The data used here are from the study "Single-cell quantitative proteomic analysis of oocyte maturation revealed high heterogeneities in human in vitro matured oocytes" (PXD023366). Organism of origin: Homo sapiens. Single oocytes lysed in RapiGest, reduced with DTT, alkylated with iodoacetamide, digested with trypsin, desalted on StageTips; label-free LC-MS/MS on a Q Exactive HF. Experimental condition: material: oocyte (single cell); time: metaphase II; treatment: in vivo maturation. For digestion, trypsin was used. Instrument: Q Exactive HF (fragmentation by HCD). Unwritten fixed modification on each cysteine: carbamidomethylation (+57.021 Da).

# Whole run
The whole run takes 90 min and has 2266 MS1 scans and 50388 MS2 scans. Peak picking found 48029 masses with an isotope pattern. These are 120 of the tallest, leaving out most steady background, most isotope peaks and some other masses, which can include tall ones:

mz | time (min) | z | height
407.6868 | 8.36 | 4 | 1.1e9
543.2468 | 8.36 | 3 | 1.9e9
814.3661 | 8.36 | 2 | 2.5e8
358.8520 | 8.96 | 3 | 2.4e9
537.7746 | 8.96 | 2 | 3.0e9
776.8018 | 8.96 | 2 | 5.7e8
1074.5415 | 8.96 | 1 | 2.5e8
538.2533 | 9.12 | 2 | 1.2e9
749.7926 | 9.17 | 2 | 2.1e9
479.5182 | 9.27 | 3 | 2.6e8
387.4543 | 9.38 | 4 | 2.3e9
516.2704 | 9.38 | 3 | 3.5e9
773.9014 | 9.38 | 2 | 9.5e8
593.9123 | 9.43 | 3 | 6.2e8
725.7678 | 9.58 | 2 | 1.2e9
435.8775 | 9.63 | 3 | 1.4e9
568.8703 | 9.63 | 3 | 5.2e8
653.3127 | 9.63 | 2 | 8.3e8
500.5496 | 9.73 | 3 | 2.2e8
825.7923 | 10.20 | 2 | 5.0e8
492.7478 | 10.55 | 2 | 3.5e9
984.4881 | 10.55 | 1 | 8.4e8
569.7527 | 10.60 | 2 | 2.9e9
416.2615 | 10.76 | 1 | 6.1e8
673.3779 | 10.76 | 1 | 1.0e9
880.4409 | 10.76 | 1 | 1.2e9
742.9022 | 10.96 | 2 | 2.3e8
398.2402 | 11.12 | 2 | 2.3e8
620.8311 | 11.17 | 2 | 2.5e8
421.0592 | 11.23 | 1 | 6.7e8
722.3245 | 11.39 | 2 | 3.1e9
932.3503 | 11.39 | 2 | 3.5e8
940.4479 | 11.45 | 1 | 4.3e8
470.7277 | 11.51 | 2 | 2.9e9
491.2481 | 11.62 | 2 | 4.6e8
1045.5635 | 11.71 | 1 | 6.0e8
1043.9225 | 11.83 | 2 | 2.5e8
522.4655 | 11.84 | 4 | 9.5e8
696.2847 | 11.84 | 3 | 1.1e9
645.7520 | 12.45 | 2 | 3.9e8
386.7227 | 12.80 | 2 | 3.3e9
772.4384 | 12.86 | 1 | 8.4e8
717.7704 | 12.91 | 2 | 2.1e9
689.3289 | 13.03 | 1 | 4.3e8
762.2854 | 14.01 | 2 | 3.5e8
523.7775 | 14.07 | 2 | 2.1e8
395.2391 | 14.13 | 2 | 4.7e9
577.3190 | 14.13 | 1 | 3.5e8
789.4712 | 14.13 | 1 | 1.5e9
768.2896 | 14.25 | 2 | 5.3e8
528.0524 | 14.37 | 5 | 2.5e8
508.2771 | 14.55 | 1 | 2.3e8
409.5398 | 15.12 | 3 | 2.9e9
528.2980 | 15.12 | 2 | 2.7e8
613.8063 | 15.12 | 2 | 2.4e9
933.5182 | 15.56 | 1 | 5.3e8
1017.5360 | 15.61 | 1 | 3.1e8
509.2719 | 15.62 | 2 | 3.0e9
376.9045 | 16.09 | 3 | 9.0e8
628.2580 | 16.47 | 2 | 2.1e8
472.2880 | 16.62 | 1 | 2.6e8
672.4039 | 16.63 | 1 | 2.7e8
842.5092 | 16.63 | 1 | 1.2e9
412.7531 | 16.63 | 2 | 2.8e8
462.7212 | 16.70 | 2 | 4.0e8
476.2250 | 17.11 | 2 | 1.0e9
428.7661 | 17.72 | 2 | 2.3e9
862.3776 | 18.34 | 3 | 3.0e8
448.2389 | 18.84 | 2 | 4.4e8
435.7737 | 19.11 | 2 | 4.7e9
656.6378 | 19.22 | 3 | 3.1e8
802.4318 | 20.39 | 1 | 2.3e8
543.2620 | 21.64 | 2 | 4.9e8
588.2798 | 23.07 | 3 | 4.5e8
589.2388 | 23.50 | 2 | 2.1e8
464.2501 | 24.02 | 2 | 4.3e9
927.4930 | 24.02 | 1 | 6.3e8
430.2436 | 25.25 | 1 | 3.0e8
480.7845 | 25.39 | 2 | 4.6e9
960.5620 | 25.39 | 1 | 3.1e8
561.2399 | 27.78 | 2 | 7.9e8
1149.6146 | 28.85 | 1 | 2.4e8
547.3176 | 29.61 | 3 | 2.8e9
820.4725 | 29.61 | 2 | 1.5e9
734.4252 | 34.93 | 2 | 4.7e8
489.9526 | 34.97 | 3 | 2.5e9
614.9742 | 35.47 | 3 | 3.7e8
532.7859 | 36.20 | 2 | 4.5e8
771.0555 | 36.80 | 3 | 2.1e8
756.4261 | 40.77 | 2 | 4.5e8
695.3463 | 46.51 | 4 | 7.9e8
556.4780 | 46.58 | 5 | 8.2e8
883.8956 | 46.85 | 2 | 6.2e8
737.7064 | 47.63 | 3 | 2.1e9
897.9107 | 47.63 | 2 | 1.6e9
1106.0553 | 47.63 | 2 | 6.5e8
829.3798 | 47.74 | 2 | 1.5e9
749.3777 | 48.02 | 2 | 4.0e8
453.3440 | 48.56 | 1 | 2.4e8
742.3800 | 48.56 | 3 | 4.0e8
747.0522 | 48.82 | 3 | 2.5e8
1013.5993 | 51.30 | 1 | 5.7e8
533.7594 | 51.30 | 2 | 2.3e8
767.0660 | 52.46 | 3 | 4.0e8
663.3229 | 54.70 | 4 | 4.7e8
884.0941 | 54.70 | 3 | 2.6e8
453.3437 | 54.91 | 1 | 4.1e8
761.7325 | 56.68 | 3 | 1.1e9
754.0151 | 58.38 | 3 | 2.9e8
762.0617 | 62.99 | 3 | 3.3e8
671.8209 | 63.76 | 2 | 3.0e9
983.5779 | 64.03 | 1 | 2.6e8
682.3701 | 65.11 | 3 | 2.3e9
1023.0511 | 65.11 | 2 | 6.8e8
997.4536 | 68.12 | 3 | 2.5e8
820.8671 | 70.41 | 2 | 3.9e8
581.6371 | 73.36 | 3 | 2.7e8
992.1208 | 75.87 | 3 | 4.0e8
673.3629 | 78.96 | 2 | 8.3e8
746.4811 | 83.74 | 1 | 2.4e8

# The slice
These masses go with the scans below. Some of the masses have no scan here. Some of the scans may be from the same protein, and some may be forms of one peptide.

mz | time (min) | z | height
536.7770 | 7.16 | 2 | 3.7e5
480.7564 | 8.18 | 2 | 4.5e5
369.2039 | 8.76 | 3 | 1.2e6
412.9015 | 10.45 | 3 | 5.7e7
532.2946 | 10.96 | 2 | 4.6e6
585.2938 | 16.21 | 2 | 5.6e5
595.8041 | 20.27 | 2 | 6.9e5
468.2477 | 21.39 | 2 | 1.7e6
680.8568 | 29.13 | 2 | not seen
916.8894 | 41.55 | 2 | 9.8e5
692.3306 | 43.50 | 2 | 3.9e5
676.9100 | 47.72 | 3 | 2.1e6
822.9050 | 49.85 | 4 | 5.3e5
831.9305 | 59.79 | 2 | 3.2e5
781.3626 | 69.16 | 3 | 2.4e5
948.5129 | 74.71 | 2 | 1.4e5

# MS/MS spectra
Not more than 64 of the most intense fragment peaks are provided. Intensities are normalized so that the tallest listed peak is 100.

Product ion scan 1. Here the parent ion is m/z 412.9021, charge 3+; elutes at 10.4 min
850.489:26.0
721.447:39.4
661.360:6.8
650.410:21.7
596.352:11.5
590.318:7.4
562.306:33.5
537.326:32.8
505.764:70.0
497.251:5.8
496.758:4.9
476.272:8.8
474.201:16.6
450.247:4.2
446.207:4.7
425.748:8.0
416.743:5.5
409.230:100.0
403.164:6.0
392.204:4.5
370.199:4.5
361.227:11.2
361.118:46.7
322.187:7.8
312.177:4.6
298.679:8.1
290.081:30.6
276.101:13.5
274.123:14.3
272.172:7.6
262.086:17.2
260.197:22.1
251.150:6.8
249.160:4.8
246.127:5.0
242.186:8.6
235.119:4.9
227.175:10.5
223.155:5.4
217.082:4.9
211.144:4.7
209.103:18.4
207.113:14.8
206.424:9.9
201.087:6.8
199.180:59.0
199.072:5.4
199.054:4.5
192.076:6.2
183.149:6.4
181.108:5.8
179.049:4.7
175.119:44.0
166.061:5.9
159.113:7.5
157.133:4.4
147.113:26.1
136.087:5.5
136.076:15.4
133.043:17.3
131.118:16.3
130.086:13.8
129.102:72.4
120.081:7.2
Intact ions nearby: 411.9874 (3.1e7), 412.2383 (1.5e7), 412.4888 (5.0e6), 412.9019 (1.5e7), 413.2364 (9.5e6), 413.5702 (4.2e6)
Match: LLCEALKPHR
Chance of being right: 99%
Source protein: NACHT, LRR and PYD domains-containing protein 13 (NLRP13, Q86W25)
Ion assignments: 133.043 = imm(C(cam)) | 175.119 = y1 | 199.180 = a2 | 201.087 = int. EA | 227.175 = b2 | 235.119 = int. PH | 242.186 = int. LK | 246.127 = int. LC-CO | 262.086 = int. CE-CO | 274.123 = int. LC | 290.081 = int. CE | 312.177 = y2 | 361.118 = int. CEA | 361.227 = y6++ | 392.204 = y3-NH3 | 403.164 = int. LCE | 409.230 = y3 | 416.743 = y7-H2O++ | 425.748 = y7++ | 474.201 = int. LCEA | 496.758 = y8-H2O++ | 497.251 = y8-NH3++ | 505.764 = y8++ | 537.326 = y4 | 562.306 = y9++ | 650.410 = y5 | 721.447 = y6 | 850.489 = y7

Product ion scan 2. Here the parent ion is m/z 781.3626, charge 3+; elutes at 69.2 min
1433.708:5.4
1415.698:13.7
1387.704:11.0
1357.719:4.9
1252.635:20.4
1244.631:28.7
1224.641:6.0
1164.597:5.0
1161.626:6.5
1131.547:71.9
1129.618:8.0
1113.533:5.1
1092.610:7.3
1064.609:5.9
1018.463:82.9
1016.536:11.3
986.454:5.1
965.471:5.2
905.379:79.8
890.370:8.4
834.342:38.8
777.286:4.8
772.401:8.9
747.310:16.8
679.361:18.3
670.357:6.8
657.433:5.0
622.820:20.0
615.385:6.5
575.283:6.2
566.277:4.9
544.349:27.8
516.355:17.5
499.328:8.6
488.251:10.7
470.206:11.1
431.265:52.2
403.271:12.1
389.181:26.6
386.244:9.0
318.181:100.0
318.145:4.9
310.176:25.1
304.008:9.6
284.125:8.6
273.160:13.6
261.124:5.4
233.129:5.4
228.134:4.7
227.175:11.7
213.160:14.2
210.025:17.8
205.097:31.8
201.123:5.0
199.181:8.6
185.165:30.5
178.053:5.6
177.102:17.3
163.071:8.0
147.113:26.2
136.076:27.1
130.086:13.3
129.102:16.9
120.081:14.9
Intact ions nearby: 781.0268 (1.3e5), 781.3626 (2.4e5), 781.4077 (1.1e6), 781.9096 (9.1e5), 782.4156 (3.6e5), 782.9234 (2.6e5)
Match: no peptide assigned

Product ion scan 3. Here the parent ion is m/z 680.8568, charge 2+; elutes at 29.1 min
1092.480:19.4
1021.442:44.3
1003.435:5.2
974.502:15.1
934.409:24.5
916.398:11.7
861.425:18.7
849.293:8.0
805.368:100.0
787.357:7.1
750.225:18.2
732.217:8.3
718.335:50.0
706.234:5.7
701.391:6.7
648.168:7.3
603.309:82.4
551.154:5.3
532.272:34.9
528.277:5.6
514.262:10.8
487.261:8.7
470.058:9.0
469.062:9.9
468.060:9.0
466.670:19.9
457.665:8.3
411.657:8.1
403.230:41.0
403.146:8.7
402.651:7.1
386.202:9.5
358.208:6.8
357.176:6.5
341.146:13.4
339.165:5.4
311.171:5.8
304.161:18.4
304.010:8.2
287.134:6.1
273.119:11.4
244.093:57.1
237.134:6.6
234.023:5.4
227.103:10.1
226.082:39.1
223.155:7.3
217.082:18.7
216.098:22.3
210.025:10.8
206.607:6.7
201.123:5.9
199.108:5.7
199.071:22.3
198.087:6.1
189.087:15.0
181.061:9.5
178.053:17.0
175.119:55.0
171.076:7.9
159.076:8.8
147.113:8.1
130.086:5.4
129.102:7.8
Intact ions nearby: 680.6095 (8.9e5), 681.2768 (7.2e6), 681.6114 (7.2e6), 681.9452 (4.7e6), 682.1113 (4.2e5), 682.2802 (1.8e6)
Match: no confident match

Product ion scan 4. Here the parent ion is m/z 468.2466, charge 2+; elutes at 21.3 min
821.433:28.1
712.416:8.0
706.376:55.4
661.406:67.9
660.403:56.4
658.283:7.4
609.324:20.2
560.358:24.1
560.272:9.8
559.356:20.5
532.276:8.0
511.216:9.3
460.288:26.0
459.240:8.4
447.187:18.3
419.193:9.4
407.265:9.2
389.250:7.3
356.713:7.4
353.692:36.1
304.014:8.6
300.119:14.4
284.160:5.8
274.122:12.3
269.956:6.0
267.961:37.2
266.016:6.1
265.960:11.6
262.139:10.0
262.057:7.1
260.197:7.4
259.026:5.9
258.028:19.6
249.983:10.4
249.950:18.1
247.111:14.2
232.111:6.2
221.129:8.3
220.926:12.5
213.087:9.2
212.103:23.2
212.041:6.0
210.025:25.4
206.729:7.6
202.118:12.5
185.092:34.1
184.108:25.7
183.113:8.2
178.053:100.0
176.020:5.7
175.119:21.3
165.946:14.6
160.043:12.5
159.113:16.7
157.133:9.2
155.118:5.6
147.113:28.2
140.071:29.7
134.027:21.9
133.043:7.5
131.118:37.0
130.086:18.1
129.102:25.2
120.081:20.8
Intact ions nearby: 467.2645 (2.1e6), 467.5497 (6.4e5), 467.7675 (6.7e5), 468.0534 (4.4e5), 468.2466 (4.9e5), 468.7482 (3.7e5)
Match: QTPSDFLK
Chance of being right: 99%
Source protein: U6 snRNA-associated Sm-like protein LSm6 (LSM6, P62312)
Ion assignments: 120.081 = imm(F) | 129.102 = y1-H2O | 130.086 = y1-NH3 | 147.113 = y1 | 202.118 = a2 | 212.103 = b2-H2O | 213.087 = b2-NH3 | 260.197 = y2 | 300.119 = int. PSD | 353.692 = y6++ | 407.265 = y3 | 447.187 = int. PSDF | 459.240 = prec-H2O++ | 511.216 = b5-H2O | 560.272 = int. PSDFL | 609.324 = y5 | 658.283 = b6-H2O | 706.376 = y6
Probable second peptide in the scan: LCTVATLR/2 at m/z 467.26, with 175.119 = y1 | 274.122 = b2 | 389.250 = y3 | 460.288 = y4 | 559.356 = y5 | 660.403 = y6

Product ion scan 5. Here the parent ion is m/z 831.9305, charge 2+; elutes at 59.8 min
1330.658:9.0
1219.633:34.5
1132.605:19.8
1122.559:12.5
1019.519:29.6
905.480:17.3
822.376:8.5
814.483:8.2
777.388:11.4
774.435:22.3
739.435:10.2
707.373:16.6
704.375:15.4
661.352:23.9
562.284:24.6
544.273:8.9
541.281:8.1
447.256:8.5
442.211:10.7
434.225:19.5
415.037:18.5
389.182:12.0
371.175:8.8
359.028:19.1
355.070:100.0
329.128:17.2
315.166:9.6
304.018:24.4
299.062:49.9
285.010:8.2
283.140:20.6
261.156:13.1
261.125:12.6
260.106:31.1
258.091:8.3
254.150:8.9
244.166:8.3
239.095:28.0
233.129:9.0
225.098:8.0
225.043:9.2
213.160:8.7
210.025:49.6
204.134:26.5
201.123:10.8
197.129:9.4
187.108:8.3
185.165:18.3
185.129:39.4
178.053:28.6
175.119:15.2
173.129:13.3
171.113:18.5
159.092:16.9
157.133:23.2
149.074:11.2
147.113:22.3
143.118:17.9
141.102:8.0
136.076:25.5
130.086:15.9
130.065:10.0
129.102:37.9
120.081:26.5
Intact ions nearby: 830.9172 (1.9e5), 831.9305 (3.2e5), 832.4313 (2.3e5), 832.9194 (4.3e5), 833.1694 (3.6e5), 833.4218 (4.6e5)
Match: ALMQSLNMLVQTEGK
Chance of being right: 99%
Source protein: Probable bifunctional dTTP/UTP pyrophosphatase/methyltransferase protein (ASMTL, O95671)
Ion assignments: 129.102 = y1-H2O | 130.086 = y1-NH3 | 147.113 = y1 | 157.133 = a2 | 185.129 = b2 | 187.108 = y2-NH3 | 204.134 = y2 | 315.166 = y3-H2O | 434.225 = y4 | 544.273 = y5-H2O | 562.284 = y5 | 661.352 = y6 | 774.435 = y7 | 905.480 = y8 | 1019.519 = y9 | 1132.605 = y10 | 1219.633 = y11 | 1330.658 = y12-NH3

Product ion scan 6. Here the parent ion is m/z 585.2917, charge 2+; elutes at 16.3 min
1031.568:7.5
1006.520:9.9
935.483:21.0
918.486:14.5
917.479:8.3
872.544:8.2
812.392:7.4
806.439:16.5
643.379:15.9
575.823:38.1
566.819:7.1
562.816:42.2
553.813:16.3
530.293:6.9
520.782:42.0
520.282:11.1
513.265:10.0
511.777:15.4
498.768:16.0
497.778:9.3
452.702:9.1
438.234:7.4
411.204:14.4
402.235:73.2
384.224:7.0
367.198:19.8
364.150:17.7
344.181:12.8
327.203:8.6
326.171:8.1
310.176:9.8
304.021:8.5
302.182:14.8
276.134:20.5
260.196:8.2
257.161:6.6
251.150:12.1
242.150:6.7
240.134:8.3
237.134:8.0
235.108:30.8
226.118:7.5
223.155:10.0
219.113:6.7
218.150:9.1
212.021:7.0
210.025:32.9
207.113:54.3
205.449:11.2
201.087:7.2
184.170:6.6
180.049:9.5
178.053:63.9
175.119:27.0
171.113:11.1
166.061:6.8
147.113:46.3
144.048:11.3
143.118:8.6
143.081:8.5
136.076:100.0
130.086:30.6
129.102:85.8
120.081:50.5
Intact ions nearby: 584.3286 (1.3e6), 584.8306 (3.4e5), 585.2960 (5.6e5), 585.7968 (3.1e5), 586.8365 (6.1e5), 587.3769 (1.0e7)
Match: YAEYLQPSAK
Chance of being right: 90%
Source protein: DnaJ homolog subfamily C member 15 (DNAJC15, Q9Y5T4)
Ion assignments: 129.102 = y1-H2O | 130.086 = y1-NH3 | 136.076 = imm(Y) | 147.113 = y1 | 207.113 = a2 | 218.150 = y2 | 235.108 = b2 | 364.150 = b3 | 384.224 = y4-H2O | 402.235 = y4 | 513.265 = y5-NH3 | 530.293 = y5 | 643.379 = y6 | 806.439 = y7 | 917.479 = y8-H2O | 935.483 = y8 | 1006.520 = y9

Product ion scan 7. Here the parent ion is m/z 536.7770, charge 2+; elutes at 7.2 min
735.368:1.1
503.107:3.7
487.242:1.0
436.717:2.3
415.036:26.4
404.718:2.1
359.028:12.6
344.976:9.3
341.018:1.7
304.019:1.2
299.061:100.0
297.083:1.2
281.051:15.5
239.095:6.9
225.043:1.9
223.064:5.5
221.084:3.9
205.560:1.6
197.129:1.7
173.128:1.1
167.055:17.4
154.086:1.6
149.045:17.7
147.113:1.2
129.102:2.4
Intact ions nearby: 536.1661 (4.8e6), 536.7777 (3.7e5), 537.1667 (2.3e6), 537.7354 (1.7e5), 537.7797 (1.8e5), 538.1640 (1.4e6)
Match: VTHELQAM[+15.9949]K
Chance of being right: 90%
Source protein: 26S proteasome regulatory subunit 6A (PSMC3, P17980)
Ion assignments: 129.102 = y1-H2O | 147.113 = y1 | 173.128 = a2 | 404.718 = y7-CH4SO++ | 436.717 = y7++ | 487.242 = y8++ | 735.368 = y6

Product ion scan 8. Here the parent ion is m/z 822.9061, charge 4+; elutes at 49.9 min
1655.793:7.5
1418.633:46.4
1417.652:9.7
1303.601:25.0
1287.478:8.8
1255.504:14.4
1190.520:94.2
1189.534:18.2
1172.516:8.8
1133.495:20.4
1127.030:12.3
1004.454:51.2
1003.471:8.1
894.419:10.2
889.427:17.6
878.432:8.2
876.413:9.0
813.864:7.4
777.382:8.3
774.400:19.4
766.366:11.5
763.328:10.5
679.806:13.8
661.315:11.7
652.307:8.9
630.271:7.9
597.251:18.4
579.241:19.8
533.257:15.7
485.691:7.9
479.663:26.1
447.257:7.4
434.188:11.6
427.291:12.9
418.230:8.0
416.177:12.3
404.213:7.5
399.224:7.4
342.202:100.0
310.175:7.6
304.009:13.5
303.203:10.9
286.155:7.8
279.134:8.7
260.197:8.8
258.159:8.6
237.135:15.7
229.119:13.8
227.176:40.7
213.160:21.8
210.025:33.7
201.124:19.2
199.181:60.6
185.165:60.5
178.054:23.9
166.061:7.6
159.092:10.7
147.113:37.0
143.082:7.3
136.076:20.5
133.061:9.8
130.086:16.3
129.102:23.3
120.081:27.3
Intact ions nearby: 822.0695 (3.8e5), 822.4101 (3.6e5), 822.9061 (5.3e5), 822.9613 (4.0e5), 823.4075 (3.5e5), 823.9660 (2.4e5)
Match: CGELANALSHNHNVKILDLGENDLQDDGVK
Chance of being right: 90%
Source protein: NACHT, LRR and PYD domains-containing protein 13 (NLRP13, Q86W25)
Ion assignments: 129.102 = y1-H2O | 130.086 = y1-NH3 | 147.113 = y1 | 303.203 = y3 | 418.230 = y4 | 533.257 = y5 | 661.315 = y6 | 774.400 = y7 | 889.427 = y8 | 1003.471 = y9 | 1172.516 = y11-NH3 | 1189.534 = y11 | 1417.652 = y13 | 1418.633 = b13

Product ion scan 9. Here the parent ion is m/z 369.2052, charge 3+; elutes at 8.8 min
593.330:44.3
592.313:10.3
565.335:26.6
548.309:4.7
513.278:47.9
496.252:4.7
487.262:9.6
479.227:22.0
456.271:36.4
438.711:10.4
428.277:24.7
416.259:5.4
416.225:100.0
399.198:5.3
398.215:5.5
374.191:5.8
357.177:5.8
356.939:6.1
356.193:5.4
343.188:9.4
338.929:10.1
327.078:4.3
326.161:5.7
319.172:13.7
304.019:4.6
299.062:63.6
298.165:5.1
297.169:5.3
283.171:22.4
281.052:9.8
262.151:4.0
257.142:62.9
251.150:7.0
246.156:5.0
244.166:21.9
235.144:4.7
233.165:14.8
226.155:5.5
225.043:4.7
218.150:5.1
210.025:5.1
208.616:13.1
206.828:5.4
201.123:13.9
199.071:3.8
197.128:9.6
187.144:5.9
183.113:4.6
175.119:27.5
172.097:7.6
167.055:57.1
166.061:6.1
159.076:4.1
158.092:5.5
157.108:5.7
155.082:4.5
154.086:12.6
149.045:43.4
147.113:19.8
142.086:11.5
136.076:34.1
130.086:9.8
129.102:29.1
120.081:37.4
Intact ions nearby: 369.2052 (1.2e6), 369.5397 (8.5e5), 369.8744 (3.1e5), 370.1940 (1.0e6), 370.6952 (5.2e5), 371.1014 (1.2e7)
Match: RWIHPPSGR
Chance of being right: 99%
Source protein: Adenylate kinase 4, mitochondrial (AK4, P27144)
Ion assignments: 157.108 = y1-H2O | 158.092 = y1-NH3 | 172.097 = b2++ | 175.119 = y1 | 208.616 = y4++ | 251.150 = int. IH | 257.142 = y5++ | 297.169 = b4++ | 319.172 = y3 | 326.161 = b2-NH3 | 343.188 = b2 | 398.215 = y4-H2O | 399.198 = y4-NH3 | 416.225 = y4 | 428.277 = a3 | 456.271 = b3 | 496.252 = y5-NH3 | 513.278 = y5 | 565.335 = a4 | 593.330 = b4

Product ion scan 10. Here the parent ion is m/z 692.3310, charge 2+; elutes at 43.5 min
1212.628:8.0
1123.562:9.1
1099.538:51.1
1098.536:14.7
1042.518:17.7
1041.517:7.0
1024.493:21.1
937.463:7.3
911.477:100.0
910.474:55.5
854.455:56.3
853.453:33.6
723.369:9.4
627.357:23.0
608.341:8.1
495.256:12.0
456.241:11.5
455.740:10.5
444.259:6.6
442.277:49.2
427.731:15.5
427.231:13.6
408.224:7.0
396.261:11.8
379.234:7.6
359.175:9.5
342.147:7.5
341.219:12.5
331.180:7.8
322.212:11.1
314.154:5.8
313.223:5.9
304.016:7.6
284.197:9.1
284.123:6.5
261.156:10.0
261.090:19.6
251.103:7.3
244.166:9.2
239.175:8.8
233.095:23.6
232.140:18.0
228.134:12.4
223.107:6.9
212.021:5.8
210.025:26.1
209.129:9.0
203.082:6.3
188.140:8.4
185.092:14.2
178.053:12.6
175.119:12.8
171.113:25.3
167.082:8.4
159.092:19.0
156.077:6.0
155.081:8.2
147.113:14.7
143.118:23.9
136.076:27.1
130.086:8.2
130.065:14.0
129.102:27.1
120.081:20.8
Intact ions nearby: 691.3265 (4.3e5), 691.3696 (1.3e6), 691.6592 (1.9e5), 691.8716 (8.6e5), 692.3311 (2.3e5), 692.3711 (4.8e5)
Match: EMVSDVDLSFNK
Chance of being right: 99%
Source protein: Leucine-rich repeat-containing protein 40 (LRRC40, Q9H9A6)
Ion assignments: 120.081 = imm(F) | 129.102 = y1-H2O | 130.086 = y1-NH3 | 147.113 = y1 | 233.095 = a2 | 261.090 = b2 | 261.156 = y2 | 342.147 = b3-H2O | 408.224 = y3 | 495.256 = y4 | 608.341 = y5 | 723.369 = y6 | 937.463 = y8 | 1024.493 = y9 | 1123.562 = y10

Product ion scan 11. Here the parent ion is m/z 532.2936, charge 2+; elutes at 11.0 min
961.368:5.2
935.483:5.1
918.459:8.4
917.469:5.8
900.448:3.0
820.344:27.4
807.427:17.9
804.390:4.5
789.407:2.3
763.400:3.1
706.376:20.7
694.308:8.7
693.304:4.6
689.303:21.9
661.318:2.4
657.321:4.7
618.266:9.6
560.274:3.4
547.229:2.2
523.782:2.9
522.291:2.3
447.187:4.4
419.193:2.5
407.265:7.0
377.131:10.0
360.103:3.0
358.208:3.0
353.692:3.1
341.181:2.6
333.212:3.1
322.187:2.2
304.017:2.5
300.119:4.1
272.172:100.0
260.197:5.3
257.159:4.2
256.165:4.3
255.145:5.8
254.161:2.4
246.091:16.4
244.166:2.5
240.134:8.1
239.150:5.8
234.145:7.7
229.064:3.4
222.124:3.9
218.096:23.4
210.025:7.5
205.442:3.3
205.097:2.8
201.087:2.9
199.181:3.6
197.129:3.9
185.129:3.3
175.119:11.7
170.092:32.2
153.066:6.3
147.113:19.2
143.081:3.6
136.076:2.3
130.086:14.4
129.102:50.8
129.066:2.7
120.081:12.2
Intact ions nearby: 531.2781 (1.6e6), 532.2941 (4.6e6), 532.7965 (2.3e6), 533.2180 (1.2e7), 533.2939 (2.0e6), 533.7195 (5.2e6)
Against scan 4, the neutral mass is about 128.09 Da heavier. Recurring here: that scan's y1, y2, y3, y6 and y6++.
Match: KQTPSDFLK
Chance of being right: 99%
Source protein: U6 snRNA-associated Sm-like protein LSm6 (LSM6, P62312)
Ion assignments: 120.081 = imm(F) | 129.102 = y1-H2O | 130.086 = y1-NH3 | 147.113 = y1 | 239.150 = b2-H2O | 240.134 = b2-NH3 | 257.159 = b2 | 260.197 = y2 | 300.119 = int. PSD | 341.181 = b3-NH3 | 353.692 = y6++ | 358.208 = b3 | 407.265 = y3 | 447.187 = int. PSDF | 522.291 = y4 | 523.782 = prec-NH3++ | 560.274 = int. PSDFL | 657.321 = b6 | 706.376 = y6 | 789.407 = y7-H2O | 804.390 = b7 | 807.427 = y7 | 900.448 = b8-NH3 | 917.469 = b8 | 918.459 = y8-NH3 | 935.483 = y8

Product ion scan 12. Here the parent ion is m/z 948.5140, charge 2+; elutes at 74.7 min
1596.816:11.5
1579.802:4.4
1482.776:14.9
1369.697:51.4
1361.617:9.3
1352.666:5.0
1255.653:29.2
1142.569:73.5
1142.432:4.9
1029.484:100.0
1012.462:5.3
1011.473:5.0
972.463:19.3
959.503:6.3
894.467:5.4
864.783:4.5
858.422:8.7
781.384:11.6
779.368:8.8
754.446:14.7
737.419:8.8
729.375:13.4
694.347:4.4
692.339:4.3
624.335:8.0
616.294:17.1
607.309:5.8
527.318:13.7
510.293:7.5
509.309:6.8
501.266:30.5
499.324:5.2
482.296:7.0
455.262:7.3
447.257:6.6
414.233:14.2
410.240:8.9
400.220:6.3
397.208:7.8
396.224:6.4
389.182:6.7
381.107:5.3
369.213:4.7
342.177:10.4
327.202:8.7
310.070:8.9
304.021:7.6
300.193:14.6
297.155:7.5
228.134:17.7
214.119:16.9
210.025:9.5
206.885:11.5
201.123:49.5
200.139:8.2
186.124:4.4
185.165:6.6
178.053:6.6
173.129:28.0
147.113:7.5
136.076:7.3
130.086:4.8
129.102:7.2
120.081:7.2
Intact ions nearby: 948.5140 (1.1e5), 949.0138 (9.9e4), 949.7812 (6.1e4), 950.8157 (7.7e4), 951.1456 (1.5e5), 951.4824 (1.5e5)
Match: SLVNLNLLGNELDTD[-18.0106]GVK
Chance of being right: 80%
Alternative assignments: SLVNLNLLGNELDT[-18.0106]DGVK, probability 10%
Too few site-determining ions to place the modification firmly.
Source protein: NACHT, LRR and PYD domains-containing protein 13 (NLRP13, Q86W25)
Ion assignments for the leading candidate: 129.102 = y1-H2O | 130.086 = y1-NH3 | 147.113 = y1 | 173.129 = a2 | 186.124 = int. VN-CO | 200.139 = int. NL-CO | 201.123 = b2 | 214.119 = int. VN | 228.134 = int. NL | 300.193 = b3 | 327.202 = int. LVN | 342.177 = int. NLN | 396.224 = b4-H2O | 397.208 = b4-NH3 | 400.220 = y4 | 414.233 = b4 | 455.262 = int. NLNL | 499.324 = a5 | 501.266 = y5 | 509.309 = b5-H2O | 510.293 = b5-NH3 | 527.318 = b5 | 616.294 = y6 | 624.335 = b6-NH3 | 729.375 = y7 | 737.419 = b7-NH3 | 754.446 = b7 | 858.422 = y8 | 972.463 = y9 | 1011.473 = y10-H2O | 1012.462 = y10-NH3 | 1029.484 = y10 | 1142.569 = y11 | 1255.653 = y12 | 1352.666 = y13-NH3 | 1369.697 = y13 | 1482.776 = y14 | 1579.802 = y15-NH3 | 1596.816 = y15

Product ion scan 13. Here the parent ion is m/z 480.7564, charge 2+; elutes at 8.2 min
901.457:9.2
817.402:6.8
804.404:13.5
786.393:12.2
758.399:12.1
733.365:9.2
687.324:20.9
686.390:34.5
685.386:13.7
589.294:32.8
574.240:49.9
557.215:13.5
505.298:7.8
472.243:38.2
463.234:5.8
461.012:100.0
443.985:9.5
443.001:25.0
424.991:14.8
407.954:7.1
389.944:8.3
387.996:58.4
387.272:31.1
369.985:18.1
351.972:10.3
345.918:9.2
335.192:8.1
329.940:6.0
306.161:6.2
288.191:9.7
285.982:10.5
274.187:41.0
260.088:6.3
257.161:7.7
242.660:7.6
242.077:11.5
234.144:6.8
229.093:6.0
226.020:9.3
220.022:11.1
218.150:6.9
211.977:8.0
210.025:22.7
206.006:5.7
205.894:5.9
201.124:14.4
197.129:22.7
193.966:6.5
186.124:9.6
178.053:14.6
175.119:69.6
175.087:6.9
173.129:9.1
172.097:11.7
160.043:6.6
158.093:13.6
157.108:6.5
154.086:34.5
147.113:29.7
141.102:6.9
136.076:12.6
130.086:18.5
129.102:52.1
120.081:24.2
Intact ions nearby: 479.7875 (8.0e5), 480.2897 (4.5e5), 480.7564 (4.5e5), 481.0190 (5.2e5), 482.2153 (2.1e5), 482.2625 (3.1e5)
Match: RAACDLVR
Chance of being right: 99%
Source protein: Exportin-2 (CSE1L, P55060)
Ion assignments: 157.108 = y1-H2O | 158.093 = y1-NH3 | 175.119 = y1 | 257.161 = y2-NH3 | 274.187 = y2 | 387.272 = y3 | 472.243 = prec-NH3++ | 557.215 = b5-NH3 | 574.240 = b5 | 687.324 = b6 | 733.365 = y6 | 758.399 = a7 | 786.393 = b7 | 804.404 = y7

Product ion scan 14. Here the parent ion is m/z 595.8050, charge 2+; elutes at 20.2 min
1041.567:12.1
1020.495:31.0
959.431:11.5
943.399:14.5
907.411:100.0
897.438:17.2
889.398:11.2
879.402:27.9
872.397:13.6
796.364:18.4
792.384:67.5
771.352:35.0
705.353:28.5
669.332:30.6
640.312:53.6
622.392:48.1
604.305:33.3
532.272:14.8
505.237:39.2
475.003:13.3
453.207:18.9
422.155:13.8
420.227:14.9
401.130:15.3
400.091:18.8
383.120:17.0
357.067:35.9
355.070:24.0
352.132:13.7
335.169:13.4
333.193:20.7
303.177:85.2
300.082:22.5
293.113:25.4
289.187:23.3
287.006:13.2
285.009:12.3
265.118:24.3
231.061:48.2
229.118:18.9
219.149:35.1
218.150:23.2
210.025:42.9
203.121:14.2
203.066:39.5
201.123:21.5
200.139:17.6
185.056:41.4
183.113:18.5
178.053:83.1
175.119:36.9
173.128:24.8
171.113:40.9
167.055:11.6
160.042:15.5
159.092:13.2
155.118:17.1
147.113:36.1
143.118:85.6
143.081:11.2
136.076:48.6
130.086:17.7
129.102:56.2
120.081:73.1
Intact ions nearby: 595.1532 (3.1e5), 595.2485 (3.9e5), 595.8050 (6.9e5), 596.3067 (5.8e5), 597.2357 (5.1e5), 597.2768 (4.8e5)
Match: GIIDSTVSDQR
Chance of being right: 99%
Source protein: Plasma membrane calcium-transporting ATPase 1 (ATP2B1, P20020)
Ion assignments: 143.118 = a2 | 171.113 = b2 | 175.119 = y1 | 303.177 = y2 | 505.237 = y4 | 604.305 = y5 | 705.353 = y6 | 792.384 = y7 | 889.398 = y8-H2O | 907.411 = y8 | 1020.495 = y9

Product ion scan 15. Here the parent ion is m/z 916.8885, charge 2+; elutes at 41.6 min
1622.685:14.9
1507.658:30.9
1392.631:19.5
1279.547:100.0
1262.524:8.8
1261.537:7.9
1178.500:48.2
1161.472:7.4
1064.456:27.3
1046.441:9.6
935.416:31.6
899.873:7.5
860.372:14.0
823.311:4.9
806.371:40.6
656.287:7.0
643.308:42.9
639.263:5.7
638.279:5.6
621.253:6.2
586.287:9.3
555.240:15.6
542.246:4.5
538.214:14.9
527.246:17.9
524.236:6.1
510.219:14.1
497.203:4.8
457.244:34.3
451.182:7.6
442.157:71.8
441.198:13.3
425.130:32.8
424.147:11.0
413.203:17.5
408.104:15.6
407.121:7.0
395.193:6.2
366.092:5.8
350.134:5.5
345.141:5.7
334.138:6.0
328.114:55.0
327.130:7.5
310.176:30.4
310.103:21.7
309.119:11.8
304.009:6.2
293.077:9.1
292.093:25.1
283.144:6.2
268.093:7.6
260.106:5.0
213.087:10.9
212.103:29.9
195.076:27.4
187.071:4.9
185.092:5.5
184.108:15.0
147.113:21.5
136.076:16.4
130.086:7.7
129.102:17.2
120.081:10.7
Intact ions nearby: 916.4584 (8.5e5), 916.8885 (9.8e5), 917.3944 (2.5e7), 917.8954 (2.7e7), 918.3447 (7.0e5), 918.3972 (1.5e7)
Match: NPDDITNEEYGEFCK as its M+2 isotope
Chance of being right: 90%
Source protein: Heat shock protein HSP 90-alpha A2 (HSP90AA2P, Q14568)
Ion assignments: 120.081 = imm(F) | 129.102 = y1-H2O | 130.086 = y1-NH3 | 136.076 = imm(Y) | 147.113 = y1 | 184.108 = a2 | 195.076 = b2-NH3 | 212.103 = b2 | 309.119 = b3-H2O | 310.103 = b3-NH3 | 327.130 = b3 | 328.114 = int. PDD | 334.138 = int. GEF | 345.141 = int. TNE | 350.134 = int. EYG | 424.147 = b4-H2O | 425.130 = b4-NH3 | 441.198 = int. PDDI | 442.157 = b4 | 497.203 = int. YGEF | 527.246 = a5 | 538.214 = b5-NH3 | 542.246 = int. PDDIT | 555.240 = b5 | 638.279 = b6-H2O | 639.263 = b6-NH3 | 656.287 = b6

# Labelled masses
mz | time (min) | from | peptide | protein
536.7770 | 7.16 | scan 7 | VTHELQAM[+15.9949]K | PSMC3
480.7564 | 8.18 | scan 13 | RAACDLVR | CSE1L
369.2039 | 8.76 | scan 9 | RWIHPPSGR | AK4
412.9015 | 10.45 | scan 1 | LLCEALKPHR | NLRP13
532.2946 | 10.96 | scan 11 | KQTPSDFLK | LSM6
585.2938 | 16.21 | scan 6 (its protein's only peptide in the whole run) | YAEYLQPSAK | DNAJC15 (rests on one peptide)
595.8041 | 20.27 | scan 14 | GIIDSTVSDQR | ATP2B1
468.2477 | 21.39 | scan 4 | QTPSDFLK | LSM6
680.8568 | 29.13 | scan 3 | not assigned | -
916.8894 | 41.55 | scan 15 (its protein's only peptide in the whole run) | NPDDITNEEYGEFCK as its M+2 isotope | HSP90AA2P (rests on one peptide)
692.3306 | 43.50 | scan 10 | EMVSDVDLSFNK | LRRC40
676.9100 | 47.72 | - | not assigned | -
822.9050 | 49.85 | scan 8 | CGELANALSHNHNVKILDLGENDLQDDGVK | NLRP13
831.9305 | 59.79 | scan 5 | ALMQSLNMLVQTEGK | ASMTL
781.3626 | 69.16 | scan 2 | not assigned | -
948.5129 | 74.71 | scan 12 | SLVNLNLLGNELDTD[-18.0106]GVK (site uncertain) | NLRP13

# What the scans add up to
- Scans 1, 8 and 12: 3 peptides of NACHT, LRR and PYD domains-containing protein 13 (NLRP13, Q86W25). These scans cover residues 941-980 and 1009-1026 of its 1043 residues.
- Scans 4 and 11: 2 peptides of U6 snRNA-associated Sm-like protein LSm6 (LSM6, P62312). These scans cover residues 5-13 of its 80 residues.